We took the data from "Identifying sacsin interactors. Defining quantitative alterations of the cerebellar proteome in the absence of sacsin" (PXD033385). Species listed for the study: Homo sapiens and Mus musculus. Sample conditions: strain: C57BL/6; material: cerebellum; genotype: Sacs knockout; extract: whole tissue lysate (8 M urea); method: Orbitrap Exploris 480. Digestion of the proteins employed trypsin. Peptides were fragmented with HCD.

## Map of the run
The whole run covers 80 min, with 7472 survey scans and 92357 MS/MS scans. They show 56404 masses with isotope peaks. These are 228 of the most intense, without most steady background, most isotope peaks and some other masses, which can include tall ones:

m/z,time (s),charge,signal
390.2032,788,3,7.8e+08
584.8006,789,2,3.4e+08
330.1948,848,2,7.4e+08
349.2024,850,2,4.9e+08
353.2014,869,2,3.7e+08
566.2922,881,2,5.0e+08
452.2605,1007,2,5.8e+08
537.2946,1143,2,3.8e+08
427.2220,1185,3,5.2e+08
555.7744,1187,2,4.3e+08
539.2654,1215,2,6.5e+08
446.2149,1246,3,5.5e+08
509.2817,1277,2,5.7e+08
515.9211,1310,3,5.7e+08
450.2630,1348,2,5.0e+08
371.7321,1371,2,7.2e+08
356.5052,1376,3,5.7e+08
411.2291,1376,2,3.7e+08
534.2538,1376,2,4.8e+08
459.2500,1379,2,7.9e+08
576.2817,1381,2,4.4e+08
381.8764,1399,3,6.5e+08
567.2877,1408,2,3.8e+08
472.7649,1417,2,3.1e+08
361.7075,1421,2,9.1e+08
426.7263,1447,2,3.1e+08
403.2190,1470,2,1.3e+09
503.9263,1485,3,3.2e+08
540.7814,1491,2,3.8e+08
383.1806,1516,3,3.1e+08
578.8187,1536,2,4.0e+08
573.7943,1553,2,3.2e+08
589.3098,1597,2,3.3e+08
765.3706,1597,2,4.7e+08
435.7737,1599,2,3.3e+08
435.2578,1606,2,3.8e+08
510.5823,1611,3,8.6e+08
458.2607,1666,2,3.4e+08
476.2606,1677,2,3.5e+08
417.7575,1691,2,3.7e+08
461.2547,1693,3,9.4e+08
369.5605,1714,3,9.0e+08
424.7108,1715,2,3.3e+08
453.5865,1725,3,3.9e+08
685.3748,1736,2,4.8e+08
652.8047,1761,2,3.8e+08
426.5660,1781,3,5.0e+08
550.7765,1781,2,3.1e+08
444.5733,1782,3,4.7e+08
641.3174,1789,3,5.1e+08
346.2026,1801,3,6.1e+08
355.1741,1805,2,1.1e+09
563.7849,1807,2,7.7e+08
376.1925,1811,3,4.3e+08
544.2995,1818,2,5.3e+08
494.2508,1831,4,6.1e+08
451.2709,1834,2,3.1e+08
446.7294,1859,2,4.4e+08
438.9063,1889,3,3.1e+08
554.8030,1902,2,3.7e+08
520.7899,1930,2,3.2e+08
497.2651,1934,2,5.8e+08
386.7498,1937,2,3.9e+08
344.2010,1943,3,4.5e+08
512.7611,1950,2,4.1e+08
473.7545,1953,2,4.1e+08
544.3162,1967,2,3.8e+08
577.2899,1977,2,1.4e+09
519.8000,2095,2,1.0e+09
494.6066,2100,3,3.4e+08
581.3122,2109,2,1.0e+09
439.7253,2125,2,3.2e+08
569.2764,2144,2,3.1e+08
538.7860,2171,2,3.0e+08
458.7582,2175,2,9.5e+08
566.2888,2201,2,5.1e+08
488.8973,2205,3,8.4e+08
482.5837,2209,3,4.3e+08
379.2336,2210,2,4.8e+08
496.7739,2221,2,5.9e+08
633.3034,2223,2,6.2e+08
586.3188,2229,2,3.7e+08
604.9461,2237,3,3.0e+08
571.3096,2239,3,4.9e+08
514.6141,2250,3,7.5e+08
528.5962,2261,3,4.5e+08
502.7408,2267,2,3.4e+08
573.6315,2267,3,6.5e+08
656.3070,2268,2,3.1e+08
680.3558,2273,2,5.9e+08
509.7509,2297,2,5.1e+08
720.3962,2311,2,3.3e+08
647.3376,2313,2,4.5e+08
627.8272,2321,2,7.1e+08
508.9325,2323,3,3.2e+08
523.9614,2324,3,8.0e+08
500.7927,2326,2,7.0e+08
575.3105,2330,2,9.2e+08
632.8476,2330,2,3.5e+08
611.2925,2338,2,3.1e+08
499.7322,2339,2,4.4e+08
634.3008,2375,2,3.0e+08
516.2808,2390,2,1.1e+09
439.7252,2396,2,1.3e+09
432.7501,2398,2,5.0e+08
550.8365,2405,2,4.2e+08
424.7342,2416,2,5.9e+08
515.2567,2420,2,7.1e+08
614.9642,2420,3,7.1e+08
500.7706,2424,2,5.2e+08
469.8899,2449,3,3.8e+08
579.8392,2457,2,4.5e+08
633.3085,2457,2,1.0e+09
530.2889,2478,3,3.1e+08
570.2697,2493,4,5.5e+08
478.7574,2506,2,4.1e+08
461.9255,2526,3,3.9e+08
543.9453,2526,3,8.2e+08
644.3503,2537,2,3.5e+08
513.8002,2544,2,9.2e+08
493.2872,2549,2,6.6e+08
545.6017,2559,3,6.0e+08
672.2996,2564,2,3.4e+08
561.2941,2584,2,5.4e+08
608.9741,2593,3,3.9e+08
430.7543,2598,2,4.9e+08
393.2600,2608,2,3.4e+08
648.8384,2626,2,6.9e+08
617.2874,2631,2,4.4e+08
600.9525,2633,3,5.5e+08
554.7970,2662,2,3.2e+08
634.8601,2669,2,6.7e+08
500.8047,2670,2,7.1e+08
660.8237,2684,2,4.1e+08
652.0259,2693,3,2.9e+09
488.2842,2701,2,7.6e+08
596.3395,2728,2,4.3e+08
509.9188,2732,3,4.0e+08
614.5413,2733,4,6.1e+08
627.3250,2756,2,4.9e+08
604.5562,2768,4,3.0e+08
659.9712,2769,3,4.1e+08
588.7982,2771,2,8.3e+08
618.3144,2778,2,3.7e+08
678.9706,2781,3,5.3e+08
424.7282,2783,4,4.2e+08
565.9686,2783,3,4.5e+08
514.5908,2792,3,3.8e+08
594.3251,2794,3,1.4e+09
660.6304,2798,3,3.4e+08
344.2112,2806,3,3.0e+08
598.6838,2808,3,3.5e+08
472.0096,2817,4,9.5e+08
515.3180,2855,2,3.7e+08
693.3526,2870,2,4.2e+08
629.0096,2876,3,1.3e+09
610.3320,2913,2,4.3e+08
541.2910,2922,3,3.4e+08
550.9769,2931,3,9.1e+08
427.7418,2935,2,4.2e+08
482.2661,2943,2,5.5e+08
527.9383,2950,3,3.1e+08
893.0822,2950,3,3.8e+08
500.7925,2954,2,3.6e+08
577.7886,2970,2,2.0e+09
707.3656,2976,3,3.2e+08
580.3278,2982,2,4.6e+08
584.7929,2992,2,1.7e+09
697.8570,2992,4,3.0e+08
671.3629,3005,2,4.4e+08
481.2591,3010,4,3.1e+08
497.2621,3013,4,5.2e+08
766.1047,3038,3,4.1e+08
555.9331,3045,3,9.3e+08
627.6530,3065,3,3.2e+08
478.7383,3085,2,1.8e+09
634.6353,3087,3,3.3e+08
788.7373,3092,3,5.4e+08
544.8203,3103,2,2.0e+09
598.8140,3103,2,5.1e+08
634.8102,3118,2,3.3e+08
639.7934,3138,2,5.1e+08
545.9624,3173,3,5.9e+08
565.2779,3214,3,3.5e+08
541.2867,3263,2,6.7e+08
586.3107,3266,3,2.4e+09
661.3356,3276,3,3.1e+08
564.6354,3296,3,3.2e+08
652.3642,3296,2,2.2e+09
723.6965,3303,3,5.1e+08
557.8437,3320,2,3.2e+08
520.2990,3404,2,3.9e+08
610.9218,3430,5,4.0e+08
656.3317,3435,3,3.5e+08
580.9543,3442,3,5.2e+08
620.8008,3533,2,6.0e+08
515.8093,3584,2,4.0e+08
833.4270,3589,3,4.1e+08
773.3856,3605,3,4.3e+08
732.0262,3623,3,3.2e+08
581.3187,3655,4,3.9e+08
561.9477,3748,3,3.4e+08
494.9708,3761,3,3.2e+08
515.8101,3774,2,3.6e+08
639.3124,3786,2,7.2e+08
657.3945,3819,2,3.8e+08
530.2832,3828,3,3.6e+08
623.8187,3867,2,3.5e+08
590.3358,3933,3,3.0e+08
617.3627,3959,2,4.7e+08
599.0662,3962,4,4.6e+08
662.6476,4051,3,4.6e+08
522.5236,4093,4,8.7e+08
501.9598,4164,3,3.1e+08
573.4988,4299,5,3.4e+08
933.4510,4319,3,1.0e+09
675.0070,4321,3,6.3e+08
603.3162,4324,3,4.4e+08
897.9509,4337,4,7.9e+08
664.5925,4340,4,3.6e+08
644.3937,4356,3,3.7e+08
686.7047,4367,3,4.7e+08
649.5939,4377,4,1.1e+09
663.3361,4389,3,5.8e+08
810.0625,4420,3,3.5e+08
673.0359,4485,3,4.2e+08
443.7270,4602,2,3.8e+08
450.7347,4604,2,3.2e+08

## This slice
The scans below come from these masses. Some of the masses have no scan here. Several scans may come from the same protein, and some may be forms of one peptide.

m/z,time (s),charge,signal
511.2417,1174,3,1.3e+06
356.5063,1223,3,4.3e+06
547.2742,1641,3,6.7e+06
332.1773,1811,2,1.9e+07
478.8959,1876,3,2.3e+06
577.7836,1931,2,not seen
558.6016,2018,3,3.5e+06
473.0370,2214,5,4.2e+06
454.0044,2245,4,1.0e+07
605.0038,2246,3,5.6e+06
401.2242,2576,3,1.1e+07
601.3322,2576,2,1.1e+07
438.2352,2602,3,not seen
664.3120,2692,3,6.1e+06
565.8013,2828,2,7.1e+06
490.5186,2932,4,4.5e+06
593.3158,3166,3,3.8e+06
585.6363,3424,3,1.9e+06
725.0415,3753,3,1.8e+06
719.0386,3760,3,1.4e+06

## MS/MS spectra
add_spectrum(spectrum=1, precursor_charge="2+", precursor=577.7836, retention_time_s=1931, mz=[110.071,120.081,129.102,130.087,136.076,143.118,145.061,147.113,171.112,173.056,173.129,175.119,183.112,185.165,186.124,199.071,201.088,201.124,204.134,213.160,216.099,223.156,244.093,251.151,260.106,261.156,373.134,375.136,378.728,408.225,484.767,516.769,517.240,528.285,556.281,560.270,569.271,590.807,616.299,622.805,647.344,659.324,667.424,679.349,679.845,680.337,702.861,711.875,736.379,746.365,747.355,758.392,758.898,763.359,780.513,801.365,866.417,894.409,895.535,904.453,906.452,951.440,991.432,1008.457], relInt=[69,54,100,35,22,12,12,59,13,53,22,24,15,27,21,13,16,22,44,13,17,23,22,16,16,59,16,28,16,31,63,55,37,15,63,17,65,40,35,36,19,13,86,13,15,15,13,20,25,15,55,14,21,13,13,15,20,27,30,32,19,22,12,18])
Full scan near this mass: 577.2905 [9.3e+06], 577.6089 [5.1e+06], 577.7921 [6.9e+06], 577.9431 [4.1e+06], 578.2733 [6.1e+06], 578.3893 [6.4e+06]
Suggested sequence: [Carbamyl]-RTTDVMFGGK (confidence 0.70)
Protein: S-adenosylhomocysteine hydrolase-like protein 1 (Ahcyl1, Q80SW1), if the peptide is right
Matched peaks: 120.081 imm F; 129.102 y1-18; 130.087 y1-17; 147.113 y1; 186.124 y2-18; 204.134 y2; 261.156 y3; 408.225 y4; 517.240 b4; 569.271 prec-17^2; 616.299 b5; 747.355 b6; 866.417 a7; 894.409 b7; 951.440 b8; 991.432 b9-17; 1008.457 b9

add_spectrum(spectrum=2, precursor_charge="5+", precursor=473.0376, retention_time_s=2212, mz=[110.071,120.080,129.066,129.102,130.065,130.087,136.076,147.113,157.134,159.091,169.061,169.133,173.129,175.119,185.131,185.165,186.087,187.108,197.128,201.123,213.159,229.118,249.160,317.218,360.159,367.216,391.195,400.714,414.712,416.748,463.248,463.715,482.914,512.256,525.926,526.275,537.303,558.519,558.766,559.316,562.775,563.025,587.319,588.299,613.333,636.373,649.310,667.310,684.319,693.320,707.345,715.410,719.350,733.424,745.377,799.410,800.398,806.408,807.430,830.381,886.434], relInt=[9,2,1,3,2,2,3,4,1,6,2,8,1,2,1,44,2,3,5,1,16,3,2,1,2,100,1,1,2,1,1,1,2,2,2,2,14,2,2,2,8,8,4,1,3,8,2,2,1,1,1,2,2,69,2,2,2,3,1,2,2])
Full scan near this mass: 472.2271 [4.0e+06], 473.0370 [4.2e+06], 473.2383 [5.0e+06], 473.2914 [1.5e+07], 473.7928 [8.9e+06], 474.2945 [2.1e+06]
Suggested sequence: LSRDQWEDRIQVWHAEHR (confidence 0.90)
Protein: Ezrin (Ezr, P26040)
Matched peaks: 110.071 imm H; 159.091 imm W; 173.129 a2; 175.119 y1; 201.123 b2; 482.914 y11^3; 512.256 y4; 525.926 y12^3; 588.299 y9^2; 649.310 y5

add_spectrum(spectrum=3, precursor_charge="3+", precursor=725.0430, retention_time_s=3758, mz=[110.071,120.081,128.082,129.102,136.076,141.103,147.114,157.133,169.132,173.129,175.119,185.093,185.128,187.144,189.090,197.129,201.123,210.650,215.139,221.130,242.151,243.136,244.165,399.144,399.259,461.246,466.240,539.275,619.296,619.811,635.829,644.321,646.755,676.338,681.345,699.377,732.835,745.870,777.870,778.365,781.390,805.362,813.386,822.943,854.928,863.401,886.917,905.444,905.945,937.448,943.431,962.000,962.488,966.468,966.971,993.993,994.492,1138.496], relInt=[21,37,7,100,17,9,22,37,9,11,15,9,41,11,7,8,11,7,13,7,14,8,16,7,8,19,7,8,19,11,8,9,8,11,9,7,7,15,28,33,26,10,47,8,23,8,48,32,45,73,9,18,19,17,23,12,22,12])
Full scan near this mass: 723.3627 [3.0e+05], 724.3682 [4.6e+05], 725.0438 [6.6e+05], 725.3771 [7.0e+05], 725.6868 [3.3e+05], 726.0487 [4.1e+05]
Suggested sequence: ALITFAGM[Oxidation]IPYRTSGDTNAR with an M+2 precursor (confidence 0.90)
Protein: Nuclear pore complex protein Nup93 (Nup93, Q8BJ71)
Matched peaks: 120.081 imm F; 136.076 imm Y; 157.133 a2; 175.119 y1; 185.128 b2; 399.259 b4; 461.246 y4; 619.296 y11^2; 745.870 y14-64^2; 777.870 y14^2; 778.365 y14^2+i; 781.390 y15-64^2; 813.386 y15^2; 854.928 y16-64^2; 886.917 y16^2; 905.444 y17-64^2; 905.945 y17-64^2+i; 937.448 y17^2; 993.993 y18^2; 994.492 y18^2+i

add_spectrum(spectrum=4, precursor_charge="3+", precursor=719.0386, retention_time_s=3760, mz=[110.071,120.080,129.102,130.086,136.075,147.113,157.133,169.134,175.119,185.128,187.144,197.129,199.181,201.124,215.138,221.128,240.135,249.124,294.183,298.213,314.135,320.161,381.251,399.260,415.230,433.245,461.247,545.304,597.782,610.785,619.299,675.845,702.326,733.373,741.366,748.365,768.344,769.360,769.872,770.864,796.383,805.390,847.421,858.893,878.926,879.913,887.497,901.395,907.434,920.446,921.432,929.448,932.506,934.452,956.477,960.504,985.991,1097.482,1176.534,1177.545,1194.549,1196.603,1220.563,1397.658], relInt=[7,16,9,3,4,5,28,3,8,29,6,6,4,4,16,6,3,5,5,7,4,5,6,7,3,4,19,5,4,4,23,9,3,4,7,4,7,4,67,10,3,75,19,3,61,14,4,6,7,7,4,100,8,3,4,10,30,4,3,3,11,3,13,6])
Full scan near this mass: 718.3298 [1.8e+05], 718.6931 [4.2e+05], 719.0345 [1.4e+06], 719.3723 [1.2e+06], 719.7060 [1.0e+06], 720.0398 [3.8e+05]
Suggested sequence: ALITFAGMIPYRTSGDTNAR (confidence 0.99)
Protein: Nuclear pore complex protein Nup93 (Nup93, Q8BJ71)
Matched peaks: 120.080 imm F; 136.075 imm Y; 157.133 a2; 175.119 y1; 185.128 b2; 187.144 int(IT-28); 197.129 int(IT-18); 215.138 int(IT); 221.128 int(TF-28); 249.124 int(TF); 298.213 b3; 320.161 int(TFA); 381.251 b4-18; 399.260 b4; 433.245 int(ITFA); 461.247 y4; 610.785 y11-17^2; 619.299 y11^2; 675.845 y12^2; 741.366 y13^2; 769.872 y14^2; 796.383 y15-18^2; 805.390 y15^2; 878.926 y16^2; 920.446 y17-18^2; 929.448 y17^2; 985.991 y18^2; 1220.563 y11-17

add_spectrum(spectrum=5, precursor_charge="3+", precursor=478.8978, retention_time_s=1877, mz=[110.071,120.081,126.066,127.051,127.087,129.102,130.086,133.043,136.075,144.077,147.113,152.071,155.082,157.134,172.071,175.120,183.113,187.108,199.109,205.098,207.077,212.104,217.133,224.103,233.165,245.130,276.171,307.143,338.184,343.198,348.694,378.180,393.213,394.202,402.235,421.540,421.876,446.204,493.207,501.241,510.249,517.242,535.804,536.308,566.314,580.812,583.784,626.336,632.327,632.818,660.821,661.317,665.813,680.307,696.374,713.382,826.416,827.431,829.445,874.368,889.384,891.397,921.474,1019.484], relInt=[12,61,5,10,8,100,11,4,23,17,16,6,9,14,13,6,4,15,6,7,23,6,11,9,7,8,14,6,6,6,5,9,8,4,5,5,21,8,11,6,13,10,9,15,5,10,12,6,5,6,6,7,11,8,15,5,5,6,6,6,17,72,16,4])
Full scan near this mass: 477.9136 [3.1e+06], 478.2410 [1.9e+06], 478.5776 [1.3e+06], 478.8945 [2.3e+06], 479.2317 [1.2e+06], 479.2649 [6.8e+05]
Suggested sequence: NGPFKP[Oxidation]NYYRY (confidence 0.50)
Protein: S-adenosylhomocysteine hydrolase-like protein 1 (Ahcyl1, Q80SW1) (or a close relative), if the peptide is right
Matched peaks: 120.081 imm F; 136.075 imm Y; 144.077 a2; 172.071 b2; 338.184 y2; 421.876 y9^3; 446.204 y6^2; 501.241 y3; 510.249 y7^2; 583.784 y8^2; 660.821 y10^2; 661.317 y10^2+i; 874.368 y6-17; 891.397 y6; 1019.484 y7

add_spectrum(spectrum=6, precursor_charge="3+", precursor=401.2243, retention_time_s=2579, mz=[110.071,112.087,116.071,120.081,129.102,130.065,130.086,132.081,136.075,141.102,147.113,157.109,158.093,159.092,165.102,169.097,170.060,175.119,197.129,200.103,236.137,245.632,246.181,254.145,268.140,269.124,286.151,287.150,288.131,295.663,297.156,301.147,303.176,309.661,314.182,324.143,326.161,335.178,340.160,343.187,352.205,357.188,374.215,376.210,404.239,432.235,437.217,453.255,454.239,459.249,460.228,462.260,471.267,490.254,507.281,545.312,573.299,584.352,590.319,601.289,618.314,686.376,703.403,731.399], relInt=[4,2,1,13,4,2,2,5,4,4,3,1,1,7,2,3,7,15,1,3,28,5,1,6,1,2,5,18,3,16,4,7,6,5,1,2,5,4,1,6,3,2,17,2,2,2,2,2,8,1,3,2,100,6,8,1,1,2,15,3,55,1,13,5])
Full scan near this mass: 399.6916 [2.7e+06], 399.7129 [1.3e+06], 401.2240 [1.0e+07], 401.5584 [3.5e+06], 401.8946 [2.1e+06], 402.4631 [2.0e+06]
Suggested sequence: WRFQIPAQR (confidence 0.99)
Protein: Phytanoyl-CoA hydroxylase-interacting protein (Phyhip, Q8K0S0)
Matched peaks: 112.087 imm R-17; 120.081 imm F; 141.102 int(PA-28); 157.109 y1-18; 158.093 y1-17; 159.092 imm W; 169.097 int(PA); 175.119 y1; 200.103 int(AQ); 236.137 y4^2; 245.632 b3^2; 286.151 y2-17; 297.156 int(PAQ); 301.147 b4-17^2; 303.176 y2; 309.661 b4^2; 326.161 b2-17; 343.187 b2; 357.188 y3-17; 374.215 y3; 432.235 int(RFQ); 453.255 y4-18; 454.239 y4-17; 462.260 a3; 471.267 y4; 490.254 b3; 584.352 y5; 590.319 a4; 601.289 b4-17; 618.314 b4; 703.403 a5; 731.399 b5

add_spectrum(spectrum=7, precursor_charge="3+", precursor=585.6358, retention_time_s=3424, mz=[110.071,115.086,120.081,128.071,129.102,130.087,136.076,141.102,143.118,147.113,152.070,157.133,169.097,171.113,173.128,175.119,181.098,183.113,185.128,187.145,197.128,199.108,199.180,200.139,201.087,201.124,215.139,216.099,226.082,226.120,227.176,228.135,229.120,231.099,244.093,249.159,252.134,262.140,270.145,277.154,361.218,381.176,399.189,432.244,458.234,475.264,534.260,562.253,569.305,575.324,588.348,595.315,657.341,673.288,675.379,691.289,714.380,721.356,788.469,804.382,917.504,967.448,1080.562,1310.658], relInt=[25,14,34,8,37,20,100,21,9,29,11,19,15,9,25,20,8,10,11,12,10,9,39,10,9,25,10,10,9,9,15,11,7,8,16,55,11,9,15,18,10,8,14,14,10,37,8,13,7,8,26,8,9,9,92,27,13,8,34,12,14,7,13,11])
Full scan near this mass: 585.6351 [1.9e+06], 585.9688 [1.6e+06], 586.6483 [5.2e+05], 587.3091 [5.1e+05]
Suggested sequence: LYPATEYEISLNSVR (confidence 0.99)
Protein: Tenascin-R (Tnr, Q8BYI9)
Matched peaks: 136.076 imm Y; 175.119 y1; 249.159 a2; 252.134 int(PAT-18); 270.145 int(PAT); 277.154 b2; 361.218 y3; 399.189 int(PATE); 458.234 y4-17; 475.264 y4; 562.253 int(PATEY); 588.348 y5; 675.379 y6; 691.289 int(PATEYE); 788.469 y7; 917.504 y8; 967.448 b8; 1080.562 y9; 1310.658 y11

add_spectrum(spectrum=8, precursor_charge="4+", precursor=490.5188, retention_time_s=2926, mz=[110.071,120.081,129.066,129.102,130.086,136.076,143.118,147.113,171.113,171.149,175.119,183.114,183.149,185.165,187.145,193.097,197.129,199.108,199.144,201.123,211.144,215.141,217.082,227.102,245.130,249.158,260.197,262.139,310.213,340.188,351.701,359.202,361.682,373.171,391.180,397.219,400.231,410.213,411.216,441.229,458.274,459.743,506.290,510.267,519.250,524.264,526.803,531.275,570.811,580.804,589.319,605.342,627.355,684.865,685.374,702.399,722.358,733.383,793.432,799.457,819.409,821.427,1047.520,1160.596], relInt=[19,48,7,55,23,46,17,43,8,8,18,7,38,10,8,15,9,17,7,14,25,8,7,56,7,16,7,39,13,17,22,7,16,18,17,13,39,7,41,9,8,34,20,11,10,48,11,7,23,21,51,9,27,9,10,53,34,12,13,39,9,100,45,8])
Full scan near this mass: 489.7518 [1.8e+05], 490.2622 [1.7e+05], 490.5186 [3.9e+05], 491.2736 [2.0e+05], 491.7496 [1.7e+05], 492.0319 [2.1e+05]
Suggested sequence: GHRIEEVPELPLVVEDK (confidence 0.99)
Protein: Large ribosomal subunit protein uL4 (Rpl4, Q9D8E6)
Matched peaks: 110.071 imm H; 129.102 y1-18; 130.086 y1-17; 147.113 y1; 171.149 int(VV-28); 183.149 int(LP-28); 197.129 int(VP); 199.108 int(PE-28); 199.144 int(VV); 211.144 int(LP); 227.102 int(PE); 262.139 y2; 310.213 int(PLV); 340.188 int(PEL); 351.701 y6^2; 361.682 b6^2; 373.171 y3-18; 391.180 y3; 400.231 y7^2; 411.216 b7^2; 459.743 b8^2; 524.264 b9^2; 580.804 b10^2; 589.319 y5; 685.374 y6-17; 702.399 y6; 722.358 b6; 793.432 a7; 799.457 y7; 821.427 b7; 1047.520 b9; 1160.596 b10

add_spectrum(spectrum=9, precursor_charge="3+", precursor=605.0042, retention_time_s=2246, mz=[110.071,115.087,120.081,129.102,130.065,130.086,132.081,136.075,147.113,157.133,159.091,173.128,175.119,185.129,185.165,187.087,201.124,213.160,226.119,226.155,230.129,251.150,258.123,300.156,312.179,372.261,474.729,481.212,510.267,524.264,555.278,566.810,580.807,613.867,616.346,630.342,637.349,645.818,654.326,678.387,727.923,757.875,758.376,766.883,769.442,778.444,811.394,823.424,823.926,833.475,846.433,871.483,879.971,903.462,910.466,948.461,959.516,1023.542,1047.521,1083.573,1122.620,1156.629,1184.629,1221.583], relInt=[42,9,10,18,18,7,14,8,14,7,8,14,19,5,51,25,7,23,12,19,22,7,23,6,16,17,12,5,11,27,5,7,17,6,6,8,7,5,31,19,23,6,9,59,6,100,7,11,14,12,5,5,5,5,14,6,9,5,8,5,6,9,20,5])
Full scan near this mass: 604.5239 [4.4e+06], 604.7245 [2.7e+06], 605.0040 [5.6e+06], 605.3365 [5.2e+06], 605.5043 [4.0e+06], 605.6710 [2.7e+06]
Suggested sequence: AWTVEQLRSEQLPKK (confidence 0.99)
Protein: Peptidyl-prolyl cis-trans isomerase FKBP3 (Fkbp3, Q62446)
Matched peaks: 129.102 y1-18; 130.086 y1-17; 147.113 y1; 159.091 imm W; 230.129 a2; 258.123 b2; 372.261 y3; 613.867 y10^2; 678.387 y11^2; 727.923 y12^2; 769.442 y13-18^2; 778.444 y13^2; 811.394 b7-17; 871.483 y14^2

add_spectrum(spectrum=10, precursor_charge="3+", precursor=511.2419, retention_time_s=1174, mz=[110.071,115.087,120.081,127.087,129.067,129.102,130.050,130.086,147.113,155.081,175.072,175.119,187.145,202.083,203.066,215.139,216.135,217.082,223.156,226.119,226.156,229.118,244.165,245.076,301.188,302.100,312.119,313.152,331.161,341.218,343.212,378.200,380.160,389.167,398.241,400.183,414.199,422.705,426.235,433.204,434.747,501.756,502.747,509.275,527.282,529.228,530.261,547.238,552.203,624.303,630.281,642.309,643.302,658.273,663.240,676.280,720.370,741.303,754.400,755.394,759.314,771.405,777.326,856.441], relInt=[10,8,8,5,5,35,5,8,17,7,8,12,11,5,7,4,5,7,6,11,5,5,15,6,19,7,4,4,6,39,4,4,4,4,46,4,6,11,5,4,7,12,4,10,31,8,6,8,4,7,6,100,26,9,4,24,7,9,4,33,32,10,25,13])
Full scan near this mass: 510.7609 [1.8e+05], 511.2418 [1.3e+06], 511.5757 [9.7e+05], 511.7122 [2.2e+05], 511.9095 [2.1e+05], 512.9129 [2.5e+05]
Suggested sequence: DSKSEETLDEGPPK (confidence 0.99)
Protein: Peptidyl-prolyl cis-trans isomerase FKBP3 (Fkbp3, Q62446)
Matched peaks: 127.087 int(GP-28); 129.102 y1-18; 130.086 y1-17; 147.113 y1; 155.081 int(GP); 175.072 a2; 187.145 int(TL-28); 203.066 b2; 215.139 int(TL); 216.135 int(SK); 217.082 int(SE); 226.156 y2-18; 229.118 int(LD); 244.165 y2; 245.076 int(DE); 302.100 int(DEG); 313.152 b3-18; 331.161 b3; 341.218 y3; 378.200 y7^2; 380.160 b7-18^2; 389.167 b7^2; 398.241 y4; 400.183 b4-18; 509.275 y5-18; 527.282 y5; 529.228 b5-18; 547.238 b5; 624.303 y6-18; 642.309 y6; 658.273 b6-18; 676.280 b6; 755.394 y7; 759.314 b7-18; 777.326 b7; 856.441 y8

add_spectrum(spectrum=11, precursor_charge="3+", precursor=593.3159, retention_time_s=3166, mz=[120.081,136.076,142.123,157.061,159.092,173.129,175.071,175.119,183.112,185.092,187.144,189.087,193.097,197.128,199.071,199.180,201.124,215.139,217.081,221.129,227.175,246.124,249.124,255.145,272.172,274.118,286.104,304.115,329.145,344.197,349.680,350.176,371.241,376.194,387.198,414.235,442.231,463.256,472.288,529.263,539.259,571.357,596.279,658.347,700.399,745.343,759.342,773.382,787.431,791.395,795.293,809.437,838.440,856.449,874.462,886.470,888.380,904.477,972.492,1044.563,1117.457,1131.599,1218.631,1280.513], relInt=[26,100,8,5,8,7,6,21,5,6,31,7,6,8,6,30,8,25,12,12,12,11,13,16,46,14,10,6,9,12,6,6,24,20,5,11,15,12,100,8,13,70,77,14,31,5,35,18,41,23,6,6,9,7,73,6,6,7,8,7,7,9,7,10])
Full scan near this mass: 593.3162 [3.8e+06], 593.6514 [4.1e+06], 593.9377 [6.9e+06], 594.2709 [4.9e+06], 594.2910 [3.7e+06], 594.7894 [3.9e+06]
Suggested sequence: ITFTPSSGISSEVTVPR (confidence 0.99)
Protein: Tenascin-R (Tnr, Q8BYI9)
Matched peaks: 120.081 imm F; 157.061 int(SS-18); 173.129 int(IS-28); 175.071 int(SS); 175.119 y1; 183.112 int(IS-18); 185.092 int(PS); 187.144 a2; 189.087 int(SE-28); 197.128 b2-18; 199.071 int(SE-18); 201.124 int(IS); 215.139 b2; 217.081 int(SE); 221.129 int(TF-28); 249.124 int(TF); 255.145 y2-17; 272.172 y2; 286.104 int(SSE-18); 304.115 int(SSE); 329.145 int(PSSG); 344.197 b3-18; 371.241 y3; 442.231 int(PSSGI); 463.256 b4; 472.288 y4; 529.263 int(PSSGIS); 571.357 y5; 658.347 y13^2; 700.399 y6; 773.382 b8-18; 787.431 y7; 791.395 b8; 856.449 y8-18; 874.462 y8; 886.470 b9-18; 904.477 b9; 1044.563 y10; 1131.599 y11; 1218.631 y12
Probable second peptide in the scan: LISWYDNEYGYSNR (3+), giving 227.175 b2; 376.194 y3; 539.259 y4; 596.279 y5; 759.342 y6; 888.380 y7; 1117.457 y9; 1280.513 y10

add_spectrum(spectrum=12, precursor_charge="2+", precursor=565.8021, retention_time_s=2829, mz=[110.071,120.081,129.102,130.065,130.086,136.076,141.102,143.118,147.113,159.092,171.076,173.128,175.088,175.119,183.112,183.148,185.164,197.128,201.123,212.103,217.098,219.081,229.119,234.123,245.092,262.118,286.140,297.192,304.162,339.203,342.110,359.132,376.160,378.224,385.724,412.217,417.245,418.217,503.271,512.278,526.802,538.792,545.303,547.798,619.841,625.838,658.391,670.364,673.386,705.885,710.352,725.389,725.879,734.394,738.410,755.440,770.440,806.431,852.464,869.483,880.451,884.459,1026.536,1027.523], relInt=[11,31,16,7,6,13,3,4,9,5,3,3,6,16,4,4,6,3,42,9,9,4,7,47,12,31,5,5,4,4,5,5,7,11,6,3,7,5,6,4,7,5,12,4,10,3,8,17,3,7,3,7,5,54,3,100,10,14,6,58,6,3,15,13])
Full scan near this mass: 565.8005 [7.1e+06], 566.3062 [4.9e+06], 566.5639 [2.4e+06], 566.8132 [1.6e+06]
Suggested sequence: NFNPLQIER (confidence 0.99)
Protein: Aldo-keto reductase family 1 member B1 (Akr1b1, P45376)
Matched peaks: 120.081 imm F; 175.119 y1; 212.103 int(NP); 234.123 a2; 245.092 b2-17; 262.118 b2; 304.162 y2; 339.203 int(PLQ); 359.132 b3-17; 376.160 b3; 378.224 y6^2; 417.245 y3; 545.303 y4; 658.391 y5; 738.410 y6-17; 755.440 y6; 852.464 y7-17; 869.483 y7

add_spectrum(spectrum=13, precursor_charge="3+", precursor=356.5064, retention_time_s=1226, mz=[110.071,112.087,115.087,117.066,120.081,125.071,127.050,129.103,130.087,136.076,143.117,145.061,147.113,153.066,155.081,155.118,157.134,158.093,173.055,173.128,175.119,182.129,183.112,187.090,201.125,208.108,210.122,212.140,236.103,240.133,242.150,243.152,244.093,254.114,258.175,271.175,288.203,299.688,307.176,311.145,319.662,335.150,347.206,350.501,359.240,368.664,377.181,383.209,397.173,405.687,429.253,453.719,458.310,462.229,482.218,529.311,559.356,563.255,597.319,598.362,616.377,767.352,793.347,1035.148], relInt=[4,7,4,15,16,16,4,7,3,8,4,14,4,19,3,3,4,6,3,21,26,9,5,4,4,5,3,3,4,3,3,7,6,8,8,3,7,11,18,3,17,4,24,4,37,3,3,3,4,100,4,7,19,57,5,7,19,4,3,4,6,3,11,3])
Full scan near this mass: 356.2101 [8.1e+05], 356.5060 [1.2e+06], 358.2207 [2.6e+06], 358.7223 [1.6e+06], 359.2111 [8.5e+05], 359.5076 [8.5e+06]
Suggested sequence: GSLGDRFC[Carbamidomethyl]R (confidence 0.99)
Protein: Phytanoyl-CoA hydroxylase-interacting protein (Phyhip, Q8K0S0)
Matched peaks: 112.087 imm R-17; 117.066 a2; 120.081 imm F; 127.050 b2-18; 145.061 b2; 158.093 y1-17; 173.055 int(GD); 173.128 int(SL-28); 175.119 y1; 183.112 int(SL-18); 201.125 int(SL); 240.133 b3-18; 319.662 y4^2; 335.150 y2; 350.501 prec-18^3; 368.664 y5-17^2; 377.181 y5^2; 397.173 y6-17^2; 405.687 y6^2; 453.719 y7-17^2; 462.229 y7^2; 482.218 y3; 793.347 y6-17

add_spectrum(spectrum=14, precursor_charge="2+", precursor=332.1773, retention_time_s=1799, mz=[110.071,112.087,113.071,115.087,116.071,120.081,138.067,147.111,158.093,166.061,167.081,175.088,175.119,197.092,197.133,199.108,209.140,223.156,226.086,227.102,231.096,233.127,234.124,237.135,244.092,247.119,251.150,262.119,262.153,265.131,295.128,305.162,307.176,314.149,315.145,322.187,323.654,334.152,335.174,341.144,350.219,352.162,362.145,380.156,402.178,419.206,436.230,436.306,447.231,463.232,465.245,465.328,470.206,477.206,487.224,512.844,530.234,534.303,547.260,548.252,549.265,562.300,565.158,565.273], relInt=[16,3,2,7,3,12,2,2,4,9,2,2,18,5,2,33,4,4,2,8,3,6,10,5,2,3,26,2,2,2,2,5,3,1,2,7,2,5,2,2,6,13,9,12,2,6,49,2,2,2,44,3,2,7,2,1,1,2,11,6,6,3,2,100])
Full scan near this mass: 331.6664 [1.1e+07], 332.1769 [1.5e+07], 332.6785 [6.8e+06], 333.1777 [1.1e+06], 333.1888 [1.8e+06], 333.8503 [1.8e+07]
Suggested sequence: unidentified

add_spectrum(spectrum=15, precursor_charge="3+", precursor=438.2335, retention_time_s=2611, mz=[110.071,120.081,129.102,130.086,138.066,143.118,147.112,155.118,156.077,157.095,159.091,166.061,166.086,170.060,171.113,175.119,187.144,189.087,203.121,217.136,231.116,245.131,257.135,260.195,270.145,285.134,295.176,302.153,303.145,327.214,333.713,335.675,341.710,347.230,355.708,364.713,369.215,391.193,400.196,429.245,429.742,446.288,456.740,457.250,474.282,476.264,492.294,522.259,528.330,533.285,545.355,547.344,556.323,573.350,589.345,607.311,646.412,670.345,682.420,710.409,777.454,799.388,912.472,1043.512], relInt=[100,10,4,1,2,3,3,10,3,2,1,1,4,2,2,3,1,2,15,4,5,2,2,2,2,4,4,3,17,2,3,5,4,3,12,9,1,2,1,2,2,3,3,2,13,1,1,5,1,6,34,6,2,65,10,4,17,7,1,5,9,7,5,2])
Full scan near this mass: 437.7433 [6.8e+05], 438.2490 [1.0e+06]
Suggested sequence: VGLMLEHGGLMR (confidence 0.99)
Protein: Coiled-coil domain-containing protein 85C (Ccdc85c, E9Q6B2)
Matched peaks: 110.071 imm H; 129.102 a2; 157.095 b2; 175.119 y1; 302.153 int(GLM); 335.675 y6^2; 391.193 y7-18^2; 400.196 y7^2; 456.740 y8^2; 476.264 y4; 522.259 y9^2; 533.285 y5; 607.311 y11^2; 670.345 y6; 799.388 y7; 912.472 y8; 1043.512 y9
Probable second peptide in the scan: VMVSISLK (2+), giving 147.112 y1; 231.116 b2; 260.195 y2; 347.230 y3; 547.344 y5; 646.412 y6; 777.454 y7

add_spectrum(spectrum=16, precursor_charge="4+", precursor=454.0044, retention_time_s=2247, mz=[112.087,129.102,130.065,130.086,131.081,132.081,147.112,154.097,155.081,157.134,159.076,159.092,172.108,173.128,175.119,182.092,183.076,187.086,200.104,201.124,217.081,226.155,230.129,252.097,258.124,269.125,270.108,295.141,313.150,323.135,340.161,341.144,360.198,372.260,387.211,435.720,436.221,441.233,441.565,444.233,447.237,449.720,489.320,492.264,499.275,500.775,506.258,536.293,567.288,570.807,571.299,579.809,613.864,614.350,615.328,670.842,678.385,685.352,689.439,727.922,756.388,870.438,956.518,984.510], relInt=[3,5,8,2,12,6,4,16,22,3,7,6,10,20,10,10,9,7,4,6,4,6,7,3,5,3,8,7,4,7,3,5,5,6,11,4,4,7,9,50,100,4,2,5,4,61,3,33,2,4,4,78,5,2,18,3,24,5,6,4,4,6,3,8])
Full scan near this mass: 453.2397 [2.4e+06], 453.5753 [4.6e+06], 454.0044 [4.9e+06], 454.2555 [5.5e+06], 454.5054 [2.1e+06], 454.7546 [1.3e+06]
Same neutral mass as scan 9, in a different charge state and at about the same time. Recurring here: scan 9's b2, y1, y3, y10^2, y11^2 and y12^2.
Suggested sequence: AWTVEQLRSEQLPKK (confidence 0.90)
Protein: Peptidyl-prolyl cis-trans isomerase FKBP3 (Fkbp3, Q62446)
Matched peaks: 112.087 imm R-17; 129.102 y1-18; 130.086 y1-17; 147.112 y1; 159.092 imm W; 230.129 a2; 258.124 b2; 372.260 y3; 613.864 y10^2; 678.385 y11^2; 727.922 y12^2

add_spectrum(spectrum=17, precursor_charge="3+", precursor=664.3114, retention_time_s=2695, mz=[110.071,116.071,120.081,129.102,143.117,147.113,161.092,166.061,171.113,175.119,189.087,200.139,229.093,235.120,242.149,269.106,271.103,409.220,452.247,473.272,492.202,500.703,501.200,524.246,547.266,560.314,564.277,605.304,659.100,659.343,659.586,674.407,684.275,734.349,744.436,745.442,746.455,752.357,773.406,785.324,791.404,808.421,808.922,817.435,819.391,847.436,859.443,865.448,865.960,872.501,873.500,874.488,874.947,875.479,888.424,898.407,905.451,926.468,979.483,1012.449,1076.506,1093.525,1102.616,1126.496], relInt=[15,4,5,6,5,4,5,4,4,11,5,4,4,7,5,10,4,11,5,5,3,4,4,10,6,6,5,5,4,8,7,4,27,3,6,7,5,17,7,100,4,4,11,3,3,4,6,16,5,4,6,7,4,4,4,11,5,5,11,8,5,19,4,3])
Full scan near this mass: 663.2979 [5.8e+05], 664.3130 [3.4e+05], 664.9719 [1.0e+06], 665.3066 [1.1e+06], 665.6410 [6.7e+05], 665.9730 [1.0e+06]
Suggested sequence: STPHSIEINNITC[Carbamidomethyl]DSFR (confidence 0.99)
Protein: Phytanoyl-CoA hydroxylase-interacting protein (Phyhip, Q8K0S0)
Matched peaks: 110.071 imm H; 120.081 imm F; 161.092 a2; 175.119 y1; 189.087 b2; 229.093 int(NN); 235.120 int(PH); 409.220 y3; 524.246 y4; 547.266 b10^2; 564.277 int(PHSIE); 605.304 b6-18; 684.275 y5; 734.349 b13^2; 752.357 b7; 785.324 y6; 847.436 b8-18; 865.448 b8; 898.407 y7; 979.483 b9; 1012.449 y8; 1076.506 b10-17; 1093.525 b10; 1126.496 y9

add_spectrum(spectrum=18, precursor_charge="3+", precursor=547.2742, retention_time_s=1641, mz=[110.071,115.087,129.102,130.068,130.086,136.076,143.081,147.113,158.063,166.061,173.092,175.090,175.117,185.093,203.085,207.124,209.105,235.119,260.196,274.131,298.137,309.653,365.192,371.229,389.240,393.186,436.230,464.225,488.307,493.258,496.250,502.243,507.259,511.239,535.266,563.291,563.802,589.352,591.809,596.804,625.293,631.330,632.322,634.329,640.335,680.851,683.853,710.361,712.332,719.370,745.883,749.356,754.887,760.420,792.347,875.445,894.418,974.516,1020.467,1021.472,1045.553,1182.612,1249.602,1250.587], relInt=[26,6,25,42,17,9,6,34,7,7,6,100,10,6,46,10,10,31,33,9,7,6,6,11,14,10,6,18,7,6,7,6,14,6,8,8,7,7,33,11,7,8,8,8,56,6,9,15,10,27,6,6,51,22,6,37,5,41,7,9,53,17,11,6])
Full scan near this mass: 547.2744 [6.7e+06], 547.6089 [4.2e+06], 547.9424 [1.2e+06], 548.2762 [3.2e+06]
Suggested sequence: MAASPHAVDGNTVELK (confidence 0.99)
Protein: Heterogeneous nuclear ribonucleoprotein A0 (Hnrnpa0, Q9CX86)
Matched peaks: 110.071 imm H; 115.087 int(AA-28); 129.102 y1-18; 130.086 y1-17; 143.081 int(AA); 147.113 y1; 175.090 a2; 185.093 int(SP); 203.085 b2; 207.124 int(PH-28); 209.105 int(HA); 235.119 int(PH); 260.196 y2; 298.137 b6^2; 371.229 y3-18; 389.240 y3; 393.186 int(ASPH); 488.307 y4; 589.352 y5; 591.809 y11^2; 631.330 y12-18^2; 640.335 y12^2; 683.853 y13^2; 710.361 y14-18^2; 719.370 y14^2; 745.883 y15-18^2; 754.887 y15^2; 760.420 y7; 875.445 y8; 974.516 y9; 1045.553 y10; 1182.612 y11

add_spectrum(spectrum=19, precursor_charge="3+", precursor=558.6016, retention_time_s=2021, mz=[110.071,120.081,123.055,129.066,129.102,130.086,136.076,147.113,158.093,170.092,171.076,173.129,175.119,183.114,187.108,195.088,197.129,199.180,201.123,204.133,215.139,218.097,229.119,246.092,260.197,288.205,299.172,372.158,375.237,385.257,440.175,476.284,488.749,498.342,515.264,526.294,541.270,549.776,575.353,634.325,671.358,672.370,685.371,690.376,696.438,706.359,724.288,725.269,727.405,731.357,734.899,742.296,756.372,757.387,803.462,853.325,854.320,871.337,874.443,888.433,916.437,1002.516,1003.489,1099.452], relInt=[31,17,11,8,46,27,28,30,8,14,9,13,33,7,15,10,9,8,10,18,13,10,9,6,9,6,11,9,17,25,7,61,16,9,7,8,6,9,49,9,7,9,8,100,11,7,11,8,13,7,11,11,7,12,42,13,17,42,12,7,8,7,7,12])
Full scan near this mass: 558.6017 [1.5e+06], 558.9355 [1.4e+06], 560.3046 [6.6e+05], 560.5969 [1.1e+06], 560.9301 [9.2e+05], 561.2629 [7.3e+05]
Suggested sequence: NMGHSNTEIDVTSLR (confidence 0.99)
Protein: S-adenosylhomocysteine hydrolase-like protein 1 (Ahcyl1, Q80SW1)
Matched peaks: 110.071 imm H; 158.093 y1-17; 173.129 int(VT-28); 175.119 y1; 183.114 int(VT-18); 195.088 int(GH); 201.123 int(VT); 218.097 a2; 229.119 int(ID); 246.092 b2; 288.205 y2; 375.237 y3; 440.175 b4; 476.284 y4; 575.353 y5; 672.370 y6-18; 690.376 y6; 724.288 b7-18; 725.269 b7-17; 742.296 b7; 803.462 y7; 853.325 b8-18; 854.320 b8-17; 871.337 b8; 1099.452 b10

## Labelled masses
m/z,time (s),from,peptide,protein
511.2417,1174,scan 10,DSKSEETLDEGPPK,Fkbp3
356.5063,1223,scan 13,GSLGDRFC[Carbamidomethyl]R,Phyhip
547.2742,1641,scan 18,MAASPHAVDGNTVELK,Hnrnpa0
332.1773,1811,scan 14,not assigned,-
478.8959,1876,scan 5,NGPFKP[Oxidation]NYYRY (uncertain),"Ahcyl1 (or a close relative), if the peptide is right"
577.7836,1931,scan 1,[Carbamyl]-RTTDVMFGGK (uncertain),"Ahcyl1, if the peptide is right"
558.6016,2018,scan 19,NMGHSNTEIDVTSLR,Ahcyl1
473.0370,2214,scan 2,LSRDQWEDRIQVWHAEHR,Ezr
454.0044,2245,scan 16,AWTVEQLRSEQLPKK,Fkbp3
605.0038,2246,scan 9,AWTVEQLRSEQLPKK,Fkbp3
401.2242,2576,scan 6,WRFQIPAQR,Phyhip
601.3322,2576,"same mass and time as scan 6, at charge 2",WRFQIPAQR,Phyhip
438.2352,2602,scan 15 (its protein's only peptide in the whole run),VGLMLEHGGLMR,Ccdc85c (rests on one peptide)
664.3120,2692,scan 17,STPHSIEINNITC[Carbamidomethyl]DSFR,Phyhip
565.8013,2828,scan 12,NFNPLQIER,Akr1b1
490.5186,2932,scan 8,GHRIEEVPELPLVVEDK,Rpl4
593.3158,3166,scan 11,ITFTPSSGISSEVTVPR,Tnr
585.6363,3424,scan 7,LYPATEYEISLNSVR,Tnr
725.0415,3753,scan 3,ALITFAGM[Oxidation]IPYRTSGDTNAR with an M+2 precursor,Nup93
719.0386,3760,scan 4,ALITFAGMIPYRTSGDTNAR,Nup93

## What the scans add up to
- Scans 6, 13 and 17: 3 peptides of Phytanoyl-CoA hydroxylase-interacting protein (Phyhip, Q8K0S0). These scans cover residues 5-21, 204-212 and 243-251 of its 330 residues.
- Scans 7 and 11: 2 peptides of Tenascin-R (Tnr, Q8BYI9). These scans cover residues 718-734 and 923-937 of its 1358 residues.
- Scans 9, 10 and 16: 2 peptides of Peptidyl-prolyl cis-trans isomerase FKBP3 (Fkbp3, Q62446). These scans cover residues 9-23 and 97-110 of its 224 residues.